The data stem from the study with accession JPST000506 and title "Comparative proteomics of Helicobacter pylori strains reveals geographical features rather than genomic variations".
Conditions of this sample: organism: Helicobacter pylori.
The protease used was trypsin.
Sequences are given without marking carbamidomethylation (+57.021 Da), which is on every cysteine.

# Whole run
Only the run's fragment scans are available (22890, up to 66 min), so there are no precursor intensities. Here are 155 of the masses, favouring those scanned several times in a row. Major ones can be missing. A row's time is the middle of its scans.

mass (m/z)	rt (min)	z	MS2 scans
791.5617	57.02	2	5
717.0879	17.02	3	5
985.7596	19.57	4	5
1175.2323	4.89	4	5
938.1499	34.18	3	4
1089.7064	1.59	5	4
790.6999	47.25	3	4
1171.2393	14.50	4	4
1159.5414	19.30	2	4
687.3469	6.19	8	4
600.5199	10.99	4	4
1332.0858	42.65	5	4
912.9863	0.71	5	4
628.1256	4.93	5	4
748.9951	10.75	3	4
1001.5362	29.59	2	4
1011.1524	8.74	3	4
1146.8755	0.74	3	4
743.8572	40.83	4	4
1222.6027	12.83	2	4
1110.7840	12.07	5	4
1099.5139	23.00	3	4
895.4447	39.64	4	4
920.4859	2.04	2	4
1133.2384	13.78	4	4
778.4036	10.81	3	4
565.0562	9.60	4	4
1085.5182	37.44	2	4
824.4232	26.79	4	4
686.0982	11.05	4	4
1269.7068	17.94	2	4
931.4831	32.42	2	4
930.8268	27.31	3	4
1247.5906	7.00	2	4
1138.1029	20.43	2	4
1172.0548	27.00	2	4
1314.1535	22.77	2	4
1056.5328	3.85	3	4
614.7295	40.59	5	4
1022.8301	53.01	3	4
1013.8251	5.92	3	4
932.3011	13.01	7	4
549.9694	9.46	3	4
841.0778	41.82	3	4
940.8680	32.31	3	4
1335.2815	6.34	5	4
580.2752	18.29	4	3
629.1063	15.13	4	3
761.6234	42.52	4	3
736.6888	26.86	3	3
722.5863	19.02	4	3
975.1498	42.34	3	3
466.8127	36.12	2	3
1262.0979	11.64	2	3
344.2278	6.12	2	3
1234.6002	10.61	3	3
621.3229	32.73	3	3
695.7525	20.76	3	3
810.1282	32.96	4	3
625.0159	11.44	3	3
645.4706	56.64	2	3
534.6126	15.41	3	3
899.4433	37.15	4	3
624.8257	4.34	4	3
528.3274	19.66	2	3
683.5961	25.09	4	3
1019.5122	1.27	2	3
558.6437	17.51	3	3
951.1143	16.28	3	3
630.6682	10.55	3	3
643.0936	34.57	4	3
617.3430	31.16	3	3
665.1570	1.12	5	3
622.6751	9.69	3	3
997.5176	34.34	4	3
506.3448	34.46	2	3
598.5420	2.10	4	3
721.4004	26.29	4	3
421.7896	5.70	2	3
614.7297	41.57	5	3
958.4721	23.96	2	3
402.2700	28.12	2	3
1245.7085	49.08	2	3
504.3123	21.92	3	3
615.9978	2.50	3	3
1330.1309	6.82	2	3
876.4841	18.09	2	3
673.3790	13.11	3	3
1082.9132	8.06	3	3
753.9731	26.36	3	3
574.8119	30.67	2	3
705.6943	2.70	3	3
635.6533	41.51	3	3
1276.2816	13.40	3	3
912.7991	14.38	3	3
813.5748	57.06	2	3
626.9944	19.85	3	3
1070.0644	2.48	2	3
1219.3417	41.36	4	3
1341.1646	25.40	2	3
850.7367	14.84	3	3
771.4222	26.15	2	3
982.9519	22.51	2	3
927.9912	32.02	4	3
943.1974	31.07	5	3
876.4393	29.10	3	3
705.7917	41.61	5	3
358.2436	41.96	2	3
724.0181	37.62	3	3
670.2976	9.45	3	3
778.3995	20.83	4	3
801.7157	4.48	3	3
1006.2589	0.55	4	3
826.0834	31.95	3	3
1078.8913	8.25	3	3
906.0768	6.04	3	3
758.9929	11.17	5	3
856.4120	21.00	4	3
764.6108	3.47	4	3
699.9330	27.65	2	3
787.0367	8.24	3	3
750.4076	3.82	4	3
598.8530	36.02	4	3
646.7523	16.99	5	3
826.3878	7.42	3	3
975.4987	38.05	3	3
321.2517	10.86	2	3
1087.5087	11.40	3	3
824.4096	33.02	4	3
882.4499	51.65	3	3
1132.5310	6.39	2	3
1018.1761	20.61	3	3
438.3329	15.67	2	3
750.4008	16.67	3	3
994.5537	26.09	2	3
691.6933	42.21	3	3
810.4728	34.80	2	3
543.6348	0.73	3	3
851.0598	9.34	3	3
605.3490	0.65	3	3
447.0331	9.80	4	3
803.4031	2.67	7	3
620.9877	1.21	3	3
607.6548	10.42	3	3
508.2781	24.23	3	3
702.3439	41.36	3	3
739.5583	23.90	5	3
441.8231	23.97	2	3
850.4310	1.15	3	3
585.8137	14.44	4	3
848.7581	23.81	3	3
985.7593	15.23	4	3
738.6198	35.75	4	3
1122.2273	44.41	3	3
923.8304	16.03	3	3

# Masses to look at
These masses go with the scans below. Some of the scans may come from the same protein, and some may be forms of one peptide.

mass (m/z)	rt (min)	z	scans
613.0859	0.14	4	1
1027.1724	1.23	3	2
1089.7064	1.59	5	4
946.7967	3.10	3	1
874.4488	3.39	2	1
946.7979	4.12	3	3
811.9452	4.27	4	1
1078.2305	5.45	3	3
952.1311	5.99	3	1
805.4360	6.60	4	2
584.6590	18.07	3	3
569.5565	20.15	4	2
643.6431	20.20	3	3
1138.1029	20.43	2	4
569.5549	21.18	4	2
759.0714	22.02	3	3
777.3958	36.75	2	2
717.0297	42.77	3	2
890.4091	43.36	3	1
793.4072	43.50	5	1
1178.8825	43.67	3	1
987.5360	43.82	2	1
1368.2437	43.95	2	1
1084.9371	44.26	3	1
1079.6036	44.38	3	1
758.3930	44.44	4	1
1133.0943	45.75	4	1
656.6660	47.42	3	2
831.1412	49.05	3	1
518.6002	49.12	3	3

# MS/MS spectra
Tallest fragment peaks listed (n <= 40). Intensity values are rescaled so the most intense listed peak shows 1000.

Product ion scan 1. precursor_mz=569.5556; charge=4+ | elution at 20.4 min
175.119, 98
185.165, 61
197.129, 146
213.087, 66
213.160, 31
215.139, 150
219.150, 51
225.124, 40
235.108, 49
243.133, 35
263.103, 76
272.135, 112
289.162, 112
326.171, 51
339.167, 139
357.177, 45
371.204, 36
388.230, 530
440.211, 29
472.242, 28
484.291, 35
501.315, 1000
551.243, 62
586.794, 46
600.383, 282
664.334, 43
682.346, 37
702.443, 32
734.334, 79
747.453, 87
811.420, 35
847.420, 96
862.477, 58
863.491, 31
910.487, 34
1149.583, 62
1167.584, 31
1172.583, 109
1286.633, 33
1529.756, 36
Peak annotations: {"y1": 175.119, "internal VI-CO": 185.165, "internal PD": 213.087, "internal VI": 213.160, "a2": 215.139, "b2-H2O": 225.124, "internal FD-CO": 235.108, "b2": 243.133, "internal FD": 263.103, "y2-NH3": 272.135, "y2": 289.162, "internal PDI": 326.171, "b3-H2O": 339.167, "b3": 357.177, "y3-NH3": 371.204, "y3": 388.230, "internal INPD": 440.211, "internal KDEV": 472.242, "y4-NH3": 484.291, "y4": 501.315, "b5-H2O": 551.243, "y5": 600.383, "b6-H2O": 664.334, "b6": 682.346, "y6": 747.453, "y7": 862.477, "b10-H2O": 1149.583, "b10": 1167.584}
Best candidate: EINPDIIKDEVFDFVIVNR, very high, 99%

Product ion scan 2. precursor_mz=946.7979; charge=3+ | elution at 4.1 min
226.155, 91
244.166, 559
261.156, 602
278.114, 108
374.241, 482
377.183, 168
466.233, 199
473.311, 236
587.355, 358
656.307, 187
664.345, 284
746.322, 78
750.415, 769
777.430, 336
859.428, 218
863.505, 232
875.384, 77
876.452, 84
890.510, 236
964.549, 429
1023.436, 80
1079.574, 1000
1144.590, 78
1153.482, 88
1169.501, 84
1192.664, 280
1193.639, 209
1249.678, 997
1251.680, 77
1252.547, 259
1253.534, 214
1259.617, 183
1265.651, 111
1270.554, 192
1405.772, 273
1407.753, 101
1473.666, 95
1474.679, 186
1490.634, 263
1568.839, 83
Peak annotations: {"y2": 261.156, "internal YN": 278.114, "y3": 374.241, "internal YNV": 377.183, "y4": 473.311, "y5": 587.355, "b7-NH3": 656.307, "y6": 750.415, "y7": 863.505, "y8": 964.549, "y9": 1079.574, "b11": 1169.501, "y10": 1192.664, "y11": 1249.678, "b12-H2O": 1252.547, "b12-NH3": 1253.534, "b12": 1270.554, "y13": 1405.772, "b14": 1490.634, "y14": 1568.839}
Best candidate: VGTMGNLSDM[+15.9949]FTYGVGIDTLYNVINK, high, 85% or VGTM[+15.9949]GNLSDMFTYGVGIDTLYNVINK, very low, 15%
The doubt is over which residue is modified.

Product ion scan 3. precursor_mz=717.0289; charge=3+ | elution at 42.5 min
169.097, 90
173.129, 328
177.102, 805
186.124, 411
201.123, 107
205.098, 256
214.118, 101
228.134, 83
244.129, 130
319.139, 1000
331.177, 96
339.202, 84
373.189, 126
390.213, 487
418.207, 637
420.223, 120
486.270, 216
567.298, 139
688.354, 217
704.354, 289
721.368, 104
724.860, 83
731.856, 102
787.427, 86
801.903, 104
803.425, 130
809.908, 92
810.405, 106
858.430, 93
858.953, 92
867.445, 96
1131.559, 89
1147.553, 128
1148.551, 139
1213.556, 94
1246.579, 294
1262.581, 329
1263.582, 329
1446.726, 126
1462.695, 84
Peak annotations: {"internal SI-CO": 173.129, "a2": 177.102, "internal NV-CO": 186.124, "internal SI": 201.123, "b2": 205.098, "internal NV": 214.118, "internal QV": 228.134, "internal GVS": 244.129, "b3": 319.139, "a4": 390.213, "b4": 418.207, "y4": 567.298, "y5": 704.354, "y12²⁺": 731.856, "y6": 803.425, "y14²⁺": 809.908, "y14²⁺+i": 810.405, "y9": 1147.553, "y9+i": 1148.551, "y10": 1262.581, "y10+i": 1263.582, "y12": 1462.695}
Best candidate: GFNVIGVSIDSEQVHYAWK, very high, 99%

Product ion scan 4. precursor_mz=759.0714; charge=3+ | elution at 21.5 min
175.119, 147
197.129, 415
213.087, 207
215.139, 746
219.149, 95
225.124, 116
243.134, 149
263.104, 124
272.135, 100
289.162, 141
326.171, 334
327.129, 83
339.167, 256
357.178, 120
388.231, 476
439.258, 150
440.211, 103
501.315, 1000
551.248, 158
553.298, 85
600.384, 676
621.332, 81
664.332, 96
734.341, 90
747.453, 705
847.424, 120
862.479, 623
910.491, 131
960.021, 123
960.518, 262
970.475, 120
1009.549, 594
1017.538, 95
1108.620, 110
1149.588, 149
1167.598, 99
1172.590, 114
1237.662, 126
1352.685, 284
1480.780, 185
The same neutral mass as scan 1, in a different charge state. Recurring here: that scan's b10, y1, y2, y3, y4, y5, y6 and y7.
Peak annotations: {"y1": 175.119, "internal PD": 213.087, "a2": 215.139, "b2-H2O": 225.124, "b2": 243.134, "internal FD": 263.104, "y2-NH3": 272.135, "y2": 289.162, "internal PDI": 326.171, "internal NPD": 327.129, "b3-H2O": 339.167, "b3": 357.178, "y3": 388.231, "internal PDII": 439.258, "y4": 501.315, "b5-H2O": 551.248, "y5": 600.384, "b6-H2O": 664.332, "y6": 747.453, "y7": 862.479, "y16²⁺": 960.021, "y16²⁺+i": 960.518, "y8": 1009.549, "y9": 1108.620, "b10-H2O": 1149.588, "b10": 1167.598, "y10": 1237.662, "y11": 1352.685, "y12": 1480.780}
Best candidate: EINPDIIKDEVFDFVIVNR, very high, 99%

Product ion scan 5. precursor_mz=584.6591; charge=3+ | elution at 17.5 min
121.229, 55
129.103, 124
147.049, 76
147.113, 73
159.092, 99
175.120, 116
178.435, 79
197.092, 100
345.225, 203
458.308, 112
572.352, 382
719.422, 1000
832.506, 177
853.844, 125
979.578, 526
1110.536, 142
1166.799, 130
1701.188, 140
Peak annotations: {"y1": 175.120, "b2-NH3": 197.092, "y3": 345.225, "y4": 458.308, "y5": 572.352, "y6": 719.422, "y7": 832.506, "y8": 979.578}
Best candidate: VNVANFQFLFNLGLR, very high, 99%

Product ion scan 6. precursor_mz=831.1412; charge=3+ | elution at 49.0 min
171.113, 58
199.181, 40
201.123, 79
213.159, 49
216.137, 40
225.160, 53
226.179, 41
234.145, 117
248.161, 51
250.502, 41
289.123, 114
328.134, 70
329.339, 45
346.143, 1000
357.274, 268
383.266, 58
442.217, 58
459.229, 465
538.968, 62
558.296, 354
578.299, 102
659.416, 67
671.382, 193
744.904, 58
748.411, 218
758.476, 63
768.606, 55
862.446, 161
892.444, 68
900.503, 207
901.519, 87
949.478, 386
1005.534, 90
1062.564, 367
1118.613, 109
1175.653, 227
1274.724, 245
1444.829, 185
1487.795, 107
Peak annotations: -
Best candidate: no reliable match

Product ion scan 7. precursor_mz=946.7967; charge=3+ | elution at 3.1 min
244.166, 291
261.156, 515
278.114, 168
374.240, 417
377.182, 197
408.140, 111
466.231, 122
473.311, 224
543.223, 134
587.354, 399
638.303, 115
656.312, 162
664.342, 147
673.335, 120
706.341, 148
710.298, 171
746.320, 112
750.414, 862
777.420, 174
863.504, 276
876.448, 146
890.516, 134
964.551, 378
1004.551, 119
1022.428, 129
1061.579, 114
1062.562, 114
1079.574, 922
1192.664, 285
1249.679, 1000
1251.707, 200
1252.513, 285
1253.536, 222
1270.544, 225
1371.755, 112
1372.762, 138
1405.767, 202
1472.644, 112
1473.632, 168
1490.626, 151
Same precursor as scan 2. The peaks in common include that scan's y5, y6, y7, y8, y9, y10, y11 and y13.
Peak annotations: {"y2": 261.156, "internal YN": 278.114, "y3": 374.240, "internal YNV": 377.182, "y4": 473.311, "b6-NH3": 543.223, "y5": 587.354, "b7-NH3": 656.312, "b7": 673.335, "y6": 750.414, "y7": 863.504, "y8": 964.551, "b10": 1022.428, "y9-H2O": 1061.579, "y9-NH3": 1062.562, "y9": 1079.574, "y10": 1192.664, "y11": 1249.679, "b12-NH3": 1253.536, "b12": 1270.544, "y13": 1405.767, "b14": 1490.626}
Best candidate: VGTMGNLSDM[+15.9949]FTYGVGIDTLYNVINK, very high, 98%

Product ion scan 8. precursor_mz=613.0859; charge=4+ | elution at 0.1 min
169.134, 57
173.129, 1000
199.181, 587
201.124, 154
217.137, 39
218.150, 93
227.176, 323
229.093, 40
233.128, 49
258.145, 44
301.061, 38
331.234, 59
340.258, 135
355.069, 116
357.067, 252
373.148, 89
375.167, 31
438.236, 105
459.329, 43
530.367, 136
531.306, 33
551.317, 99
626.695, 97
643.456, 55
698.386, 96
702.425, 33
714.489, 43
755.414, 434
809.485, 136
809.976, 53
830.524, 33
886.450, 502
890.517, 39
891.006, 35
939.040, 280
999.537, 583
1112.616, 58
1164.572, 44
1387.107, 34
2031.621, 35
Peak annotations: {"internal LLL": 340.258, "y4": 438.236, "y5": 551.317, "y6": 698.386, "y7": 755.414, "y8": 886.450, "y9": 999.537, "y10": 1112.616}
Best candidate: SREIFSPFEKLLLMGFLSFGK at M+3, high, 90%

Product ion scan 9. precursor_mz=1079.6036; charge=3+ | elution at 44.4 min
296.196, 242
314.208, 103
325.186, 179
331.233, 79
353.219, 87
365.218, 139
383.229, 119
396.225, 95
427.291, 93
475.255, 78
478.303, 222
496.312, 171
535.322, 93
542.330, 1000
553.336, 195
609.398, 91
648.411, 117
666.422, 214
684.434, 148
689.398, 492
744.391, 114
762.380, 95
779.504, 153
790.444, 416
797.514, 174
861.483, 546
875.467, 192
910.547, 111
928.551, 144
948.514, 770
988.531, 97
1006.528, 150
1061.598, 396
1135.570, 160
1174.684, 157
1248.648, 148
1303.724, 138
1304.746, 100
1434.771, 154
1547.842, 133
Peak annotations: {"b3-H2O": 296.196, "b3": 314.208, "internal PNL": 325.186, "y3": 331.233, "internal PNLA": 396.225, "b4": 427.291, "internal PYIT": 475.255, "b5-H2O": 496.312, "y5": 542.330, "b6-H2O": 609.398, "b7-H2O": 666.422, "b7": 684.434, "y6": 689.398, "b8-H2O": 779.504, "y7": 790.444, "b8": 797.514, "y8": 861.483, "b9-H2O": 910.547, "b9": 928.551, "y9": 948.514, "y10": 1061.598, "y11": 1174.684, "y12": 1303.724, "y13": 1434.771, "y14": 1547.842}
Best candidate: LSIISLGIMPYITSSIIMELLSATFPNLAK, very high, 99%

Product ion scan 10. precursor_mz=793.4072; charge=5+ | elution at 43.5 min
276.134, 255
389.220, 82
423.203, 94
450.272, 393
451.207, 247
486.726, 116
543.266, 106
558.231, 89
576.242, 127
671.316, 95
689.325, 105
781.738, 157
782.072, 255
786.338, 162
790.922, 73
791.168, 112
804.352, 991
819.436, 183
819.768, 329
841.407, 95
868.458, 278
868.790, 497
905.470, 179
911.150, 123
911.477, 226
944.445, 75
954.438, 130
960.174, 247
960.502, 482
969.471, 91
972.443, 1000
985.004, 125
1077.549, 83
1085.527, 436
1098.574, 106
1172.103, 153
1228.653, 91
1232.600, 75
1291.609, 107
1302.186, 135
Peak annotations: {"internal FQ": 276.134, "internal IFQ": 389.220, "internal FQF": 423.203, "y4": 450.272, "b8²⁺": 451.207, "b9²⁺": 486.726, "b10²⁺": 543.266, "b5-H2O": 558.231, "b5": 576.242, "b6-H2O": 671.316, "b6": 689.325, "y20³⁺": 781.738, "y20³⁺+i": 782.072, "b7-H2O": 786.338, "b7": 804.352, "y21³⁺": 819.436, "y21³⁺+i": 819.768, "y7": 841.407, "y22³⁺": 868.458, "y22³⁺+i": 868.790, "y23³⁺": 911.150, "y23³⁺+i": 911.477, "a9": 944.445, "b9-H2O": 954.438, "y24³⁺": 960.174, "y24³⁺+i": 960.502, "y8": 969.471, "b9": 972.443, "y17²⁺": 985.004, "b10": 1085.527, "y19²⁺": 1098.574, "y20²⁺": 1172.103, "y21²⁺": 1228.653, "b11": 1232.600, "y11": 1291.609, "y22²⁺": 1302.186}
Best candidate: HTSYSLDPAIFQFLFNLGIRTHIGQHQEFDFGVK, high, 90%

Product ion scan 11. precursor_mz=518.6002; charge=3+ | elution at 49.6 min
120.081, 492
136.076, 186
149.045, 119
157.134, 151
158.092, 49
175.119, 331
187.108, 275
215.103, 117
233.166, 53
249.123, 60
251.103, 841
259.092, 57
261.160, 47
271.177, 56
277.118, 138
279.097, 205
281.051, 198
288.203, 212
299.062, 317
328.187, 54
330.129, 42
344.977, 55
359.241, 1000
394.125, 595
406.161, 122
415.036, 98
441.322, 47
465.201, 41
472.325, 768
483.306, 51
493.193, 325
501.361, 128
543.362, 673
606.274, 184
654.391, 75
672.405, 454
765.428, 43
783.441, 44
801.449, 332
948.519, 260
Peak annotations: {"immonium F": 120.081, "immonium Y": 136.076, "y1-NH3": 158.092, "y1": 175.119, "internal DV-CO": 187.108, "internal DV": 215.103, "internal LF-CO": 233.166, "internal FE-CO": 249.123, "a2": 251.103, "internal EE": 259.092, "internal LF": 261.160, "y2-NH3": 271.177, "internal FE": 277.118, "b2": 279.097, "y2": 288.203, "internal DVL": 328.187, "internal EEA": 330.129, "y3": 359.241, "b3": 394.125, "internal FEE": 406.161, "a4": 465.201, "y4": 472.325, "b4": 493.193, "y5": 543.362, "b5": 606.274, "y6-H2O": 654.391, "y6": 672.405, "y7-H2O": 783.441, "y7": 801.449, "y8": 948.519}
Best candidate: DYDVLFEEAIALR, very high, 99%

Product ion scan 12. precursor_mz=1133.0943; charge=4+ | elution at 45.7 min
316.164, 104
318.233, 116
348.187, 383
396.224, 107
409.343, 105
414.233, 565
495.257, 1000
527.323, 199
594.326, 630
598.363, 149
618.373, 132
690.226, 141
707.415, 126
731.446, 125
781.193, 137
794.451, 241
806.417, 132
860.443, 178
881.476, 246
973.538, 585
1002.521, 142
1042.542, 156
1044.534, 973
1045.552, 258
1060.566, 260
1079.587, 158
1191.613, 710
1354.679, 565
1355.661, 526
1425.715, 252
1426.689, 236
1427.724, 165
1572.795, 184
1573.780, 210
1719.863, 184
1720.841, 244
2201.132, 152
Peak annotations: {"y3": 348.187, "b4-H2O": 396.224, "b4": 414.233, "y4": 495.257, "b5": 527.323, "y5": 594.326, "b6": 598.363, "y6": 707.415, "y7": 794.451, "b8": 860.443, "y8": 881.476, "b9": 973.538, "b10-H2O": 1042.542, "y9": 1044.534, "b10": 1060.566, "y10": 1191.613, "y11": 1354.679, "y12": 1425.715, "y13": 1572.795, "y14": 1719.863}
Best candidate: TLQAIADFLSPQGYAYNILMFLLIIFFAYFYSSIVFNSK, high, 90%

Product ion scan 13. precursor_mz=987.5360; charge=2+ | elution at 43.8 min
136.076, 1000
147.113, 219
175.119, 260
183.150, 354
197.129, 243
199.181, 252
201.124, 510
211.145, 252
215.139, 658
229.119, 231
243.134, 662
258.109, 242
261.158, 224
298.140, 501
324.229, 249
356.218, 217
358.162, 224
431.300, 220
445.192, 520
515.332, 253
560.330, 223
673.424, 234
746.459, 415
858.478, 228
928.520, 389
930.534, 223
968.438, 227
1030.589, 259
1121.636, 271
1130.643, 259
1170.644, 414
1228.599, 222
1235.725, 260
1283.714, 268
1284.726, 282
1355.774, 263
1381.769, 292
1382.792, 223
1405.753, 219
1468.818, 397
Peak annotations: {"immonium Y": 136.076, "y1": 175.119, "internal LEL": 356.218, "y4": 515.332, "y8": 928.520, "y10": 1170.644, "y11": 1283.714, "y11+i": 1284.726, "y13": 1468.818}
Best candidate: SAYALNALELALNDLNLR, high, 90%

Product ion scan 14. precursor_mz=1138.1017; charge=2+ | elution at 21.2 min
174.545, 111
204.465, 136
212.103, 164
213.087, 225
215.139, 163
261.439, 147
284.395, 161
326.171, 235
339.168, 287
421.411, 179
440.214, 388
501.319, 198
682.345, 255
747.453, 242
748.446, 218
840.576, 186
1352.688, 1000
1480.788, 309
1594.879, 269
Same neutral mass as scan 4, at another charge and at about the same time. Shared peaks include that scan's y4, y6, y11 and y12.
Peak annotations: {"internal NP": 212.103, "internal PD": 213.087, "a2": 215.139, "internal PDI": 326.171, "b3-H2O": 339.168, "internal INPD": 440.214, "y4": 501.319, "b6": 682.345, "y6": 747.453, "y11": 1352.688, "y12": 1480.788}
Best candidate: EINPDIIKDEVFDFVIVNR, high, 90%

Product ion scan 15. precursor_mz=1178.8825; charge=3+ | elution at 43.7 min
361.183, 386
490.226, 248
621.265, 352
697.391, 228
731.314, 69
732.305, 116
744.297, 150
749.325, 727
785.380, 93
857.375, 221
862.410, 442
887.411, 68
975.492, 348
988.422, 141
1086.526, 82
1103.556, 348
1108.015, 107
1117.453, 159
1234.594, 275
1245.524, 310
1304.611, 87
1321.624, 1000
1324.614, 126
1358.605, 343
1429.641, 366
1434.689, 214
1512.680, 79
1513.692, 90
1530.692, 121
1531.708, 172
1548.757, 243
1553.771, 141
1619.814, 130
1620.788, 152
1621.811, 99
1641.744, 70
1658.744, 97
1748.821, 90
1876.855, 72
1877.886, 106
Peak annotations: {"y3": 361.183, "y4": 490.226, "y5": 621.265, "y6-H2O": 731.314, "y6-NH3": 732.305, "b6": 744.297, "y6": 749.325, "b7": 857.375, "y7": 862.410, "y8": 975.492, "b8": 988.422, "y9-NH3": 1086.526, "y9": 1103.556, "b9": 1117.453, "y10": 1234.594, "b10": 1245.524, "y11-NH3": 1304.611, "y11": 1321.624, "b11": 1358.605, "b12": 1429.641, "y12": 1434.689, "b13-H2O": 1512.680, "b13-H2O+i": 1513.692, "b13": 1530.692, "y13-NH3": 1531.708, "y13": 1548.757, "y14": 1619.814, "b14-NH3": 1641.744, "b14": 1658.744, "y15": 1748.821}
Best candidate: DNETFHLMEQLATQGAEANISMQLIQMEGER, very high, 99%

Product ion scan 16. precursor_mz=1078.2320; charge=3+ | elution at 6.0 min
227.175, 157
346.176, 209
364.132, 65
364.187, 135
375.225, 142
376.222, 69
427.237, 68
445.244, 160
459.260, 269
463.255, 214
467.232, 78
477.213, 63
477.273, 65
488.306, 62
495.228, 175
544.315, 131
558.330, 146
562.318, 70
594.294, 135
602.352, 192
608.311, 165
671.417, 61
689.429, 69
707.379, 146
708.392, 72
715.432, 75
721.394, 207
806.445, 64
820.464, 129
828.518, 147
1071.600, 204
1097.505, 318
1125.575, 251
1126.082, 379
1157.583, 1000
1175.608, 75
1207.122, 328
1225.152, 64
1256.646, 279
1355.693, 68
Peak annotations: {"b2": 227.175, "internal SYL-H2O": 346.176, "internal SYL": 364.187, "y3": 375.225, "internal YLV": 376.222, "b4-H2O": 427.237, "b4": 445.244, "internal SYLV": 463.255, "y4": 488.306, "internal LMSY": 495.228, "y5": 602.352, "b5": 608.311, "y6": 715.432, "b6": 721.394, "b7": 820.464, "y7": 828.518, "y10": 1071.600, "y21-CH4SO²⁺": 1125.575, "y21-CH4SO²⁺+i": 1126.082, "y21²⁺": 1157.583, "y22²⁺": 1207.122, "y23²⁺": 1256.646, "y12": 1355.693}
Best candidate: LLMSYLVVPTTANFNNVM[+15.9949]HGGELLNLLDK, high, 90%

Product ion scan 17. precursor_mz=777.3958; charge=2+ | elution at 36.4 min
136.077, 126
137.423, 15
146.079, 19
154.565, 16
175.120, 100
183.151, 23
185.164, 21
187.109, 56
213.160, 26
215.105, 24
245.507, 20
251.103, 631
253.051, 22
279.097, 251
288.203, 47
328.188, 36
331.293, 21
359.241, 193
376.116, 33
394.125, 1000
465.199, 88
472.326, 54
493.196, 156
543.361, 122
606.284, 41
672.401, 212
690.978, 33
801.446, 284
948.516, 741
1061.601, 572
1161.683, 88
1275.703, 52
Same neutral mass as scan 11, at another charge, but 13 min earlier. The peaks in common include that scan's y1, y2, y3, y4, y5, y6, y7 and y8.
Peak annotations: {"immonium Y": 136.077, "y1": 175.120, "internal VL-CO": 185.164, "internal DV-CO": 187.109, "internal VL": 213.160, "internal DV": 215.105, "a2": 251.103, "b2": 279.097, "y2": 288.203, "y6-NH3²⁺": 328.188, "y3": 359.241, "b3-H2O": 376.116, "b3": 394.125, "a4": 465.199, "y4": 472.326, "b4": 493.196, "y5": 543.361, "b5": 606.284, "y6": 672.401, "y7": 801.446, "y8": 948.516, "y9": 1061.601, "y11": 1275.703}
Best candidate: DYDVLFEEAIALR, very high, 99%

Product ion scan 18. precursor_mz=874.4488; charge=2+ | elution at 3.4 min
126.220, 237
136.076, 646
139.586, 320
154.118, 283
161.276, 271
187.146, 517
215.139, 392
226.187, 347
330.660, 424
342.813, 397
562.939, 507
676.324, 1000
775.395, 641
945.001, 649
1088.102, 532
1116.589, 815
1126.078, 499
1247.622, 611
Peak annotations: {"y6": 676.324, "y7": 775.395, "y10": 1116.589, "y11": 1247.622}
Best candidate: VNSSLMDLLVSVEEGR, high, 90%

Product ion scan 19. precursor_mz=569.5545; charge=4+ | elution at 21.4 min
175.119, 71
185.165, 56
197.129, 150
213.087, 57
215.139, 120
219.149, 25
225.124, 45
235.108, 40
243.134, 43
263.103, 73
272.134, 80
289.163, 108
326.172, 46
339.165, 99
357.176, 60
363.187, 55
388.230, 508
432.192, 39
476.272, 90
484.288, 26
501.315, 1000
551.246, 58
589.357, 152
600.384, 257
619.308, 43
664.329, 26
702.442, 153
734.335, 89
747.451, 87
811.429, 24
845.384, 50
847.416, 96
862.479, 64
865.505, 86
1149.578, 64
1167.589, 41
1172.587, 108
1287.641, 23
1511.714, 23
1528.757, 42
Same neutral mass as scan 4, in a different charge state and at about the same time. The peaks in common include that scan's b10, y1, y2, y3, y4, y5, y6 and y7.
Peak annotations: {"y1": 175.119, "internal PD": 213.087, "a2": 215.139, "b2-H2O": 225.124, "internal FD-CO": 235.108, "b2": 243.134, "internal FD": 263.103, "y2-NH3": 272.134, "y2": 289.163, "internal PDI": 326.172, "b3-H2O": 339.165, "b3": 357.176, "y3": 388.230, "y4-NH3": 484.288, "y4": 501.315, "b5-H2O": 551.246, "y5": 600.384, "b6-H2O": 664.329, "y6": 747.451, "y7": 862.479, "b10-H2O": 1149.578, "b10": 1167.589, "b13": 1528.757}
Best candidate: EINPDIIKDEVFDFVIVNR, very high, 99%

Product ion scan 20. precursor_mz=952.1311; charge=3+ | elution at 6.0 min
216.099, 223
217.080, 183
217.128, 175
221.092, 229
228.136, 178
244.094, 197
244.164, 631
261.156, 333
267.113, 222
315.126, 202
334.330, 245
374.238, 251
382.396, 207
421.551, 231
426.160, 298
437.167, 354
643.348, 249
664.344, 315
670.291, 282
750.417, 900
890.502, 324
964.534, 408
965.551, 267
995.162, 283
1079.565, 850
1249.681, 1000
Compared with scan 2, the neutral mass is about 16.00 Da heavier. The peaks in common include scan 2's y2, y3, y6, y8, y9 and y11.
Peak annotations: {"internal DT": 217.080, "internal YG": 221.092, "internal NL": 228.136, "y2": 261.156, "y3": 374.238, "y6": 750.417, "y8": 964.534, "y9": 1079.565, "y11": 1249.681}
Best candidate: VGTM[+15.9949]GNLSDM[+15.9949]FTYGVGIDTLYNVINK, low, 60%

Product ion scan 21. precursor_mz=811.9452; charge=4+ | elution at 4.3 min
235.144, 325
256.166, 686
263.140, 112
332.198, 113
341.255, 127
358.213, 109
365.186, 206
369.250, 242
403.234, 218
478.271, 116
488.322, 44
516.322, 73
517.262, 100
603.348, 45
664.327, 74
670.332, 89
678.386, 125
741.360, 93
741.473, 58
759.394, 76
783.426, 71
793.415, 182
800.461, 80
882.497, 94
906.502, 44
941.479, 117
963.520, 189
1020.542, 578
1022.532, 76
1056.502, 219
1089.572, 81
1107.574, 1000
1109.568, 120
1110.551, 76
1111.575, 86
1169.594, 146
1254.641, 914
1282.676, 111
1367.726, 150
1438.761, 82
Peak annotations: -
Best candidate: unidentified

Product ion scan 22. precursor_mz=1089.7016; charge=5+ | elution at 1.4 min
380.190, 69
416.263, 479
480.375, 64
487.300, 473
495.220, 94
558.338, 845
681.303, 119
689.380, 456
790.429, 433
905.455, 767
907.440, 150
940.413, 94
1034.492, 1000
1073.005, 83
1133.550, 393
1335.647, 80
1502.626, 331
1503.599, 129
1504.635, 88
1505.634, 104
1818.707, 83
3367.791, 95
Peak annotations: -
Best candidate: no confident match

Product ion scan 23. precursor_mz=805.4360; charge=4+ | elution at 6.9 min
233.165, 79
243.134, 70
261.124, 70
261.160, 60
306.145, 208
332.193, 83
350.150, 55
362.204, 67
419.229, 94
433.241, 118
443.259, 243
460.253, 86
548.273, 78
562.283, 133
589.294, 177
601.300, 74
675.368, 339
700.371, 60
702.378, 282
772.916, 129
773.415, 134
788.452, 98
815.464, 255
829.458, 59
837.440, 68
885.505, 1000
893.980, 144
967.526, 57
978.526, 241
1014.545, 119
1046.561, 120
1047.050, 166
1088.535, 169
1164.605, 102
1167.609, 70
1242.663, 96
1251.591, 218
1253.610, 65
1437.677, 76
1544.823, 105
Peak annotations: {"internal FL-CO": 233.165, "internal LE": 243.134, "internal FL": 261.160, "b3": 306.145, "y3": 362.204, "b4": 419.229, "y4": 433.241, "y8²⁺": 443.259, "b5": 548.273, "y5": 562.283, "y6": 675.368, "y7": 788.452, "y8": 885.505, "y9": 1014.545, "b21²⁺": 1167.609, "y11": 1242.663}
Best candidate: SAFLEPISVHFHIGSQLLDLEPIIEASQK, high, 90%

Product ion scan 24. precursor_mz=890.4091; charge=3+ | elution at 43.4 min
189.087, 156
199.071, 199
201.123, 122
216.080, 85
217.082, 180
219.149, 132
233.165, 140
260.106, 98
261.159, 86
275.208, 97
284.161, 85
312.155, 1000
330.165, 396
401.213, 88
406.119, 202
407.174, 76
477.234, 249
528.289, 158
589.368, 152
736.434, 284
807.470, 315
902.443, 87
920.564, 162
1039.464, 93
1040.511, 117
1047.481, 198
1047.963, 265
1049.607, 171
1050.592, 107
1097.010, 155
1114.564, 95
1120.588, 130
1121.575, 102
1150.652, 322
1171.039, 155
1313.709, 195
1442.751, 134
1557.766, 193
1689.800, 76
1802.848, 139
Peak annotations: {"a2": 189.087, "b2-H2O": 199.071, "b2": 217.082, "internal LF-CO": 233.165, "internal VC": 260.106, "internal LF": 261.159, "y2": 275.208, "b3-H2O": 312.155, "b3": 330.165, "internal CMN": 406.119, "internal FVC": 407.174, "b4": 477.234, "y5": 589.368, "y6": 736.434, "y7": 807.470, "y8": 920.564, "y17²⁺": 1047.481, "y9": 1049.607, "y18²⁺": 1097.010, "y10": 1150.652, "y11": 1313.709, "y12": 1442.751, "y13": 1557.766, "y15": 1802.848}
Best candidate: DTLFVCMNMDEYTELAFSNLKK, high, 90%

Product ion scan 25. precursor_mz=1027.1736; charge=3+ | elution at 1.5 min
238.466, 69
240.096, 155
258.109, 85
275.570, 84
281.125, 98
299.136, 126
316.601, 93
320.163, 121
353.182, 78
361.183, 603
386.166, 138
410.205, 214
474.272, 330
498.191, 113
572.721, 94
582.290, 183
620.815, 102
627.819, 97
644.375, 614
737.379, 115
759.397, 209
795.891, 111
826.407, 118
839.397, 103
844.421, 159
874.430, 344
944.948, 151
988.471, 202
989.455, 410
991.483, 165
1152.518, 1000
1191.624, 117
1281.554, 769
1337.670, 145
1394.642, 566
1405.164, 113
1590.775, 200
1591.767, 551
Peak annotations: {"b2-H2O": 240.096, "b2": 258.109, "internal SPN-H2O": 281.125, "internal SPN": 299.136, "internal TAF": 320.163, "b3-H2O": 353.182, "y3": 361.183, "internal SPNS": 386.166, "b4-H2O": 410.205, "y4": 474.272, "y6": 644.375, "y7": 759.397, "y14²⁺": 795.891, "b8-H2O": 826.407, "y15²⁺": 839.397, "b8": 844.421, "y8": 874.430, "y17²⁺": 944.948, "y18²⁺": 988.471, "y9": 989.455, "b9": 991.483, "y10": 1152.518, "b11": 1191.624, "y11": 1281.554, "y12": 1394.642, "y14": 1590.775}
Best candidate: EQLGMLTAFISPNSPVIEYDDDGLIGER, moderate, 75% or EQLGMLATFISPNSPVIEYDDDGLIGER, very low, 25%
The fragments do not clearly separate these candidates.

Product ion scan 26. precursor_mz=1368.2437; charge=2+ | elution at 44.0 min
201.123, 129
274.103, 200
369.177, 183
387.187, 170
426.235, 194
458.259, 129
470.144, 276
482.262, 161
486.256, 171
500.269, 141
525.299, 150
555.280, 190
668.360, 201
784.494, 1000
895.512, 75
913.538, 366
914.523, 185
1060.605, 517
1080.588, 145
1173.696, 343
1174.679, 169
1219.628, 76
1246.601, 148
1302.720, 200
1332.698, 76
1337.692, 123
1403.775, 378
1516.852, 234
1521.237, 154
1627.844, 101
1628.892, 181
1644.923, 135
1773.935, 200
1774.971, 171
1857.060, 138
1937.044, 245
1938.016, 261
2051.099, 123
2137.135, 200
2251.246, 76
Peak annotations: {"internal IS": 201.123, "internal SEG": 274.103, "internal SEGI": 387.187, "internal PSQL": 426.235, "a5": 458.259, "b5": 486.256, "b7-H2O": 668.360, "y7": 784.494, "y8-H2O": 895.512, "y8": 913.538, "y9": 1060.605, "y10": 1173.696, "b11": 1219.628, "y11": 1302.720, "b12": 1332.698, "y12": 1403.775, "y13": 1516.852, "y14": 1644.923, "y15": 1773.935, "y16": 1937.044, "y18": 2137.135}
Best candidate: VSEGIISLYEQLTEIFEPSQLVLK, very high, 99%

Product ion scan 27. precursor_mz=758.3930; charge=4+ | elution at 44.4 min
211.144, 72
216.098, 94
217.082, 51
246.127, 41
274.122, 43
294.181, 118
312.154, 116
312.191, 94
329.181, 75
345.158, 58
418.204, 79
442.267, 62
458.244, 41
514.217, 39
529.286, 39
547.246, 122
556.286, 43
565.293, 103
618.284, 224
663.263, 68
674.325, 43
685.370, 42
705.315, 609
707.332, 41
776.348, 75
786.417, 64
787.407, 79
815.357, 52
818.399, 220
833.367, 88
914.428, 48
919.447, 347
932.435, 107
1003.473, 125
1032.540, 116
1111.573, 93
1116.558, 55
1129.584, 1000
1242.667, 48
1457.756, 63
Peak annotations: {"internal IP": 211.144, "internal SQ": 216.098, "b2": 217.082, "internal CL-CO": 246.127, "internal CL": 274.122, "internal PLT-H2O": 294.181, "b3-H2O": 312.154, "internal PLT": 312.191, "internal ISQ": 329.181, "internal LAC": 345.158, "y3": 418.204, "internal LISQ": 442.267, "internal LACL": 458.244, "b5-H2O": 514.217, "y4": 547.246, "y10-H2O²⁺": 556.286, "y10²⁺": 565.293, "y5": 618.284, "b6": 663.263, "y6": 705.315, "b7": 776.348, "b8-H2O": 815.357, "y7": 818.399, "b8": 833.367, "b9-H2O": 914.428, "y8": 919.447, "b9": 932.435, "b10": 1003.473, "y9": 1032.540, "y10-H2O": 1111.573, "b11": 1116.558, "y10": 1129.584, "y11": 1242.667, "y13": 1457.756}
Best candidate: DTLSDMLGVALACLISQIPLTLSAENER, low, 50% or DTLSDMLGVALACLISQIPLTISAENER, low, 50%
The sequence fits with Ile and with Leu.

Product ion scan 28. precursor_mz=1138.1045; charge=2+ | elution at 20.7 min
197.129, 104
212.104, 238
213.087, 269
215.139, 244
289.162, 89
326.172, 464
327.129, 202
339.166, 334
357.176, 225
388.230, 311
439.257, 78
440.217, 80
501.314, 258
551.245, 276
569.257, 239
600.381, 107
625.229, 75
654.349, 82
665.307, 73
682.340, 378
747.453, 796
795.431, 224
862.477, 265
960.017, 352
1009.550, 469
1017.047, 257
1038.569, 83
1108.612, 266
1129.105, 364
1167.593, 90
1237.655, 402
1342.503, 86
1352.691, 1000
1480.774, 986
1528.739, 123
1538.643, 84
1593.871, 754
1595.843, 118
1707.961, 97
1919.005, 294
The same neutral mass as scan 1, in a different charge state and at about the same time. The peaks in common include that scan's b6, b10, y2, y3, y4, y5, y6 and y7.
Peak annotations: {"internal NP": 212.104, "internal PD": 213.087, "a2": 215.139, "y2": 289.162, "internal PDI": 326.172, "internal NPD": 327.129, "b3-H2O": 339.166, "b3": 357.176, "y3": 388.230, "internal PDII": 439.257, "internal INPD": 440.217, "y4": 501.314, "b5-H2O": 551.245, "b5": 569.257, "y5": 600.381, "a6": 654.349, "b6-NH3": 665.307, "b6": 682.340, "y6": 747.453, "b7": 795.431, "y7": 862.477, "y16²⁺": 960.017, "y8": 1009.550, "y17²⁺": 1017.047, "y9": 1108.612, "p-H2O²⁺": 1129.105, "b10": 1167.593, "y10": 1237.655, "y11": 1352.691, "y12": 1480.774, "b13": 1528.739, "y13": 1593.871, "y16": 1919.005}
Best candidate: EINPDIIKDEVFDFVIVNR, very high, 99%

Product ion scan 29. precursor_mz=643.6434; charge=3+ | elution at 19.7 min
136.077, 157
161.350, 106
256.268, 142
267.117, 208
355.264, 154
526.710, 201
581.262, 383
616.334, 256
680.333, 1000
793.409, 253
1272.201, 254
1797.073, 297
Peak annotations: -
Best candidate: unknown

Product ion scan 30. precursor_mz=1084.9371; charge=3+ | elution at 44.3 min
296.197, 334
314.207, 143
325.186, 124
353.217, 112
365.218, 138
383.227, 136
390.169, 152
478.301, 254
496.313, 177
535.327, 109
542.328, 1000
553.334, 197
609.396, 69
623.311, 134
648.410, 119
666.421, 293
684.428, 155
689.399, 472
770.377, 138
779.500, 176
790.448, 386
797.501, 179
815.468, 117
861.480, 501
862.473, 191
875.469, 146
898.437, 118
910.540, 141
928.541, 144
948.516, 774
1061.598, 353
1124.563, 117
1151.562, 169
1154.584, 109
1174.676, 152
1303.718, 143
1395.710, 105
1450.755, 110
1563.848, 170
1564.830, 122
Against scan 9, this peptide measures about 16.00 Da heavier. Recurring here: that scan's y5, y6, y7, y8, y9, y10, y11 and y12. Shifted by that mass: scan 9's y13 to 1450.755, y14 to 1563.848.
Peak annotations: {"b3-H2O": 296.197, "b3": 314.207, "internal PNL": 325.186, "internal IM[+15.9949]E": 390.169, "b5-H2O": 496.313, "y5": 542.328, "b6-H2O": 609.396, "b7-H2O": 666.421, "b7": 684.428, "y6": 689.399, "b8-H2O": 779.500, "y7": 790.448, "b8": 797.501, "y8": 861.480, "b9-H2O": 910.540, "b9": 928.541, "y9": 948.516, "y10": 1061.598, "y11": 1174.676, "y12": 1303.718, "y13": 1450.755, "y14": 1563.848}
Best candidate: LSIISLGIMPYITSSIIM[+15.9949]ELLSATFPNLAK, high, 90%

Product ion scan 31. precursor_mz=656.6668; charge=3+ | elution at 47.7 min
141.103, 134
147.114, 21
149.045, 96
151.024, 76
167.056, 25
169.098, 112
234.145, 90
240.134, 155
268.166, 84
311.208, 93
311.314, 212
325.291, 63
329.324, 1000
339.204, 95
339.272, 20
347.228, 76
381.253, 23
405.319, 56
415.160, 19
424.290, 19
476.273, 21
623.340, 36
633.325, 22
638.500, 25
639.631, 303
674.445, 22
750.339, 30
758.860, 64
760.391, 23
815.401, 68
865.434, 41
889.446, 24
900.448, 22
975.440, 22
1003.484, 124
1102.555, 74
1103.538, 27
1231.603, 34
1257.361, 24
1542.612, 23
Peak annotations: -
Best candidate: no confident match

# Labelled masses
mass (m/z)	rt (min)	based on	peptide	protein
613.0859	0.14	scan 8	SREIFSPFEKLLLMGFLSFGK at M+3	a variant or close relative of L-glutamate gamma-semialdehyde dehydrogenase (A0A7K1NZN3)
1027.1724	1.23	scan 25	EQLGMLTAFISPNSPVIEYDDDGLIGER (uncertain)	IS701 family transposase (A0AAW9KEB0), if the peptide is right
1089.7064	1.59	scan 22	unlabelled	-
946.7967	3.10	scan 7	VGTMGNLSDM[+15.9949]FTYGVGIDTLYNVINK	Outer membrane protein (A0A0K9MUM7)
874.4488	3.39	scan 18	VNSSLMDLLVSVEEGR	bamA
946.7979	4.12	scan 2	VGTMGNLSDM[+15.9949]FTYGVGIDTLYNVINK (site uncertain)	Outer membrane protein (A0A0K9MUM7)
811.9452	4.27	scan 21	unlabelled	-
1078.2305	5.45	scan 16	LLMSYLVVPTTANFNNVM[+15.9949]HGGELLNLLDK	vdlD
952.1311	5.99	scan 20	VGTM[+15.9949]GNLSDM[+15.9949]FTYGVGIDTLYNVINK (uncertain)	Outer membrane protein (A0A0K9MUM7), if the peptide is right
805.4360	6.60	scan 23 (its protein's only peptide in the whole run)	SAFLEPISVHFHIGSQLLDLEPIIEASQK	a variant or close relative of lysA (rests on one peptide)
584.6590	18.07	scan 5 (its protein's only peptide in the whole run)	VNVANFQFLFNLGLR	Outer membrane protein (A0A7K1NYC0) (rests on one peptide)
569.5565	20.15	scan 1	EINPDIIKDEVFDFVIVNR	a variant or close relative of Cag pathogenicity island protein D (A0A238GUH8)
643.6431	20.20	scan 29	unlabelled	-
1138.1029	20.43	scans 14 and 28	EINPDIIKDEVFDFVIVNR	a variant or close relative of Cag pathogenicity island protein D (A0A238GUH8)
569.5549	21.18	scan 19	EINPDIIKDEVFDFVIVNR	a variant or close relative of Cag pathogenicity island protein D (A0A238GUH8)
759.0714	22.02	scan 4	EINPDIIKDEVFDFVIVNR	a variant or close relative of Cag pathogenicity island protein D (A0A238GUH8)
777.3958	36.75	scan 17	DYDVLFEEAIALR	ahpC
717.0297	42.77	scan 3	GFNVIGVSIDSEQVHYAWK	a variant or close relative of ahpC
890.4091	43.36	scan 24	DTLFVCMNMDEYTELAFSNLKK	rplD
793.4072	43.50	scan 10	HTSYSLDPAIFQFLFNLGIRTHIGQHQEFDFGVK	Outer membrane protein (A0A0K9MUM7)
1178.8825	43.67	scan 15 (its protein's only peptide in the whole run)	DNETFHLMEQLATQGAEANISMQLIQMEGER	a variant or close relative of lepB (rests on one peptide)
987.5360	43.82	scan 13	SAYALNALELALNDLNLR	Alanine--glyoxylate aminotransferase family protein (A0ABD7CCR2)
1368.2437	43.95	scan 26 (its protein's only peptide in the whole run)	VSEGIISLYEQLTEIFEPSQLVLK	rhpA (rests on one peptide)
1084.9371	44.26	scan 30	LSIISLGIMPYITSSIIM[+15.9949]ELLSATFPNLAK	secY
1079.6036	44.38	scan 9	LSIISLGIMPYITSSIIMELLSATFPNLAK	secY
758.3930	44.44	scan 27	DTLSDMLGVALACLISQIPLTLSAENER (I or L uncertain)	L-glutamate gamma-semialdehyde dehydrogenase (A0A7K1NZN3)
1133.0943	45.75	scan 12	TLQAIADFLSPQGYAYNILMFLLIIFFAYFYSSIVFNSK	secY
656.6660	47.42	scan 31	unlabelled	-
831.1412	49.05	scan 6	unlabelled	-
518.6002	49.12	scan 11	DYDVLFEEAIALR	ahpC

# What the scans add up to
- Scans 2, 7 and 10: 2 peptides of Outer membrane protein (BIZ48_03215, A0A0K9MUM7). These scans cover residues 146-171 and 205-238 of its 270 residues. Scan 20 may belong here too.
- Scans 3, 11 and 17: 2 peptides of Alkyl hydroperoxide reductase C (ahpC, P21762) or of its close relatives.
- Scans 8 and 27: 2 peptides of L-glutamate gamma-semialdehyde dehydrogenase (F7218_02085, A0A7K1NZN3) or of its close relatives.
- Scans 9, 12 and 30: 2 peptides of Protein translocase subunit SecY (secY, Q9ZJS9). These scans cover residues 61-90 and 285-323 of its 420 residues.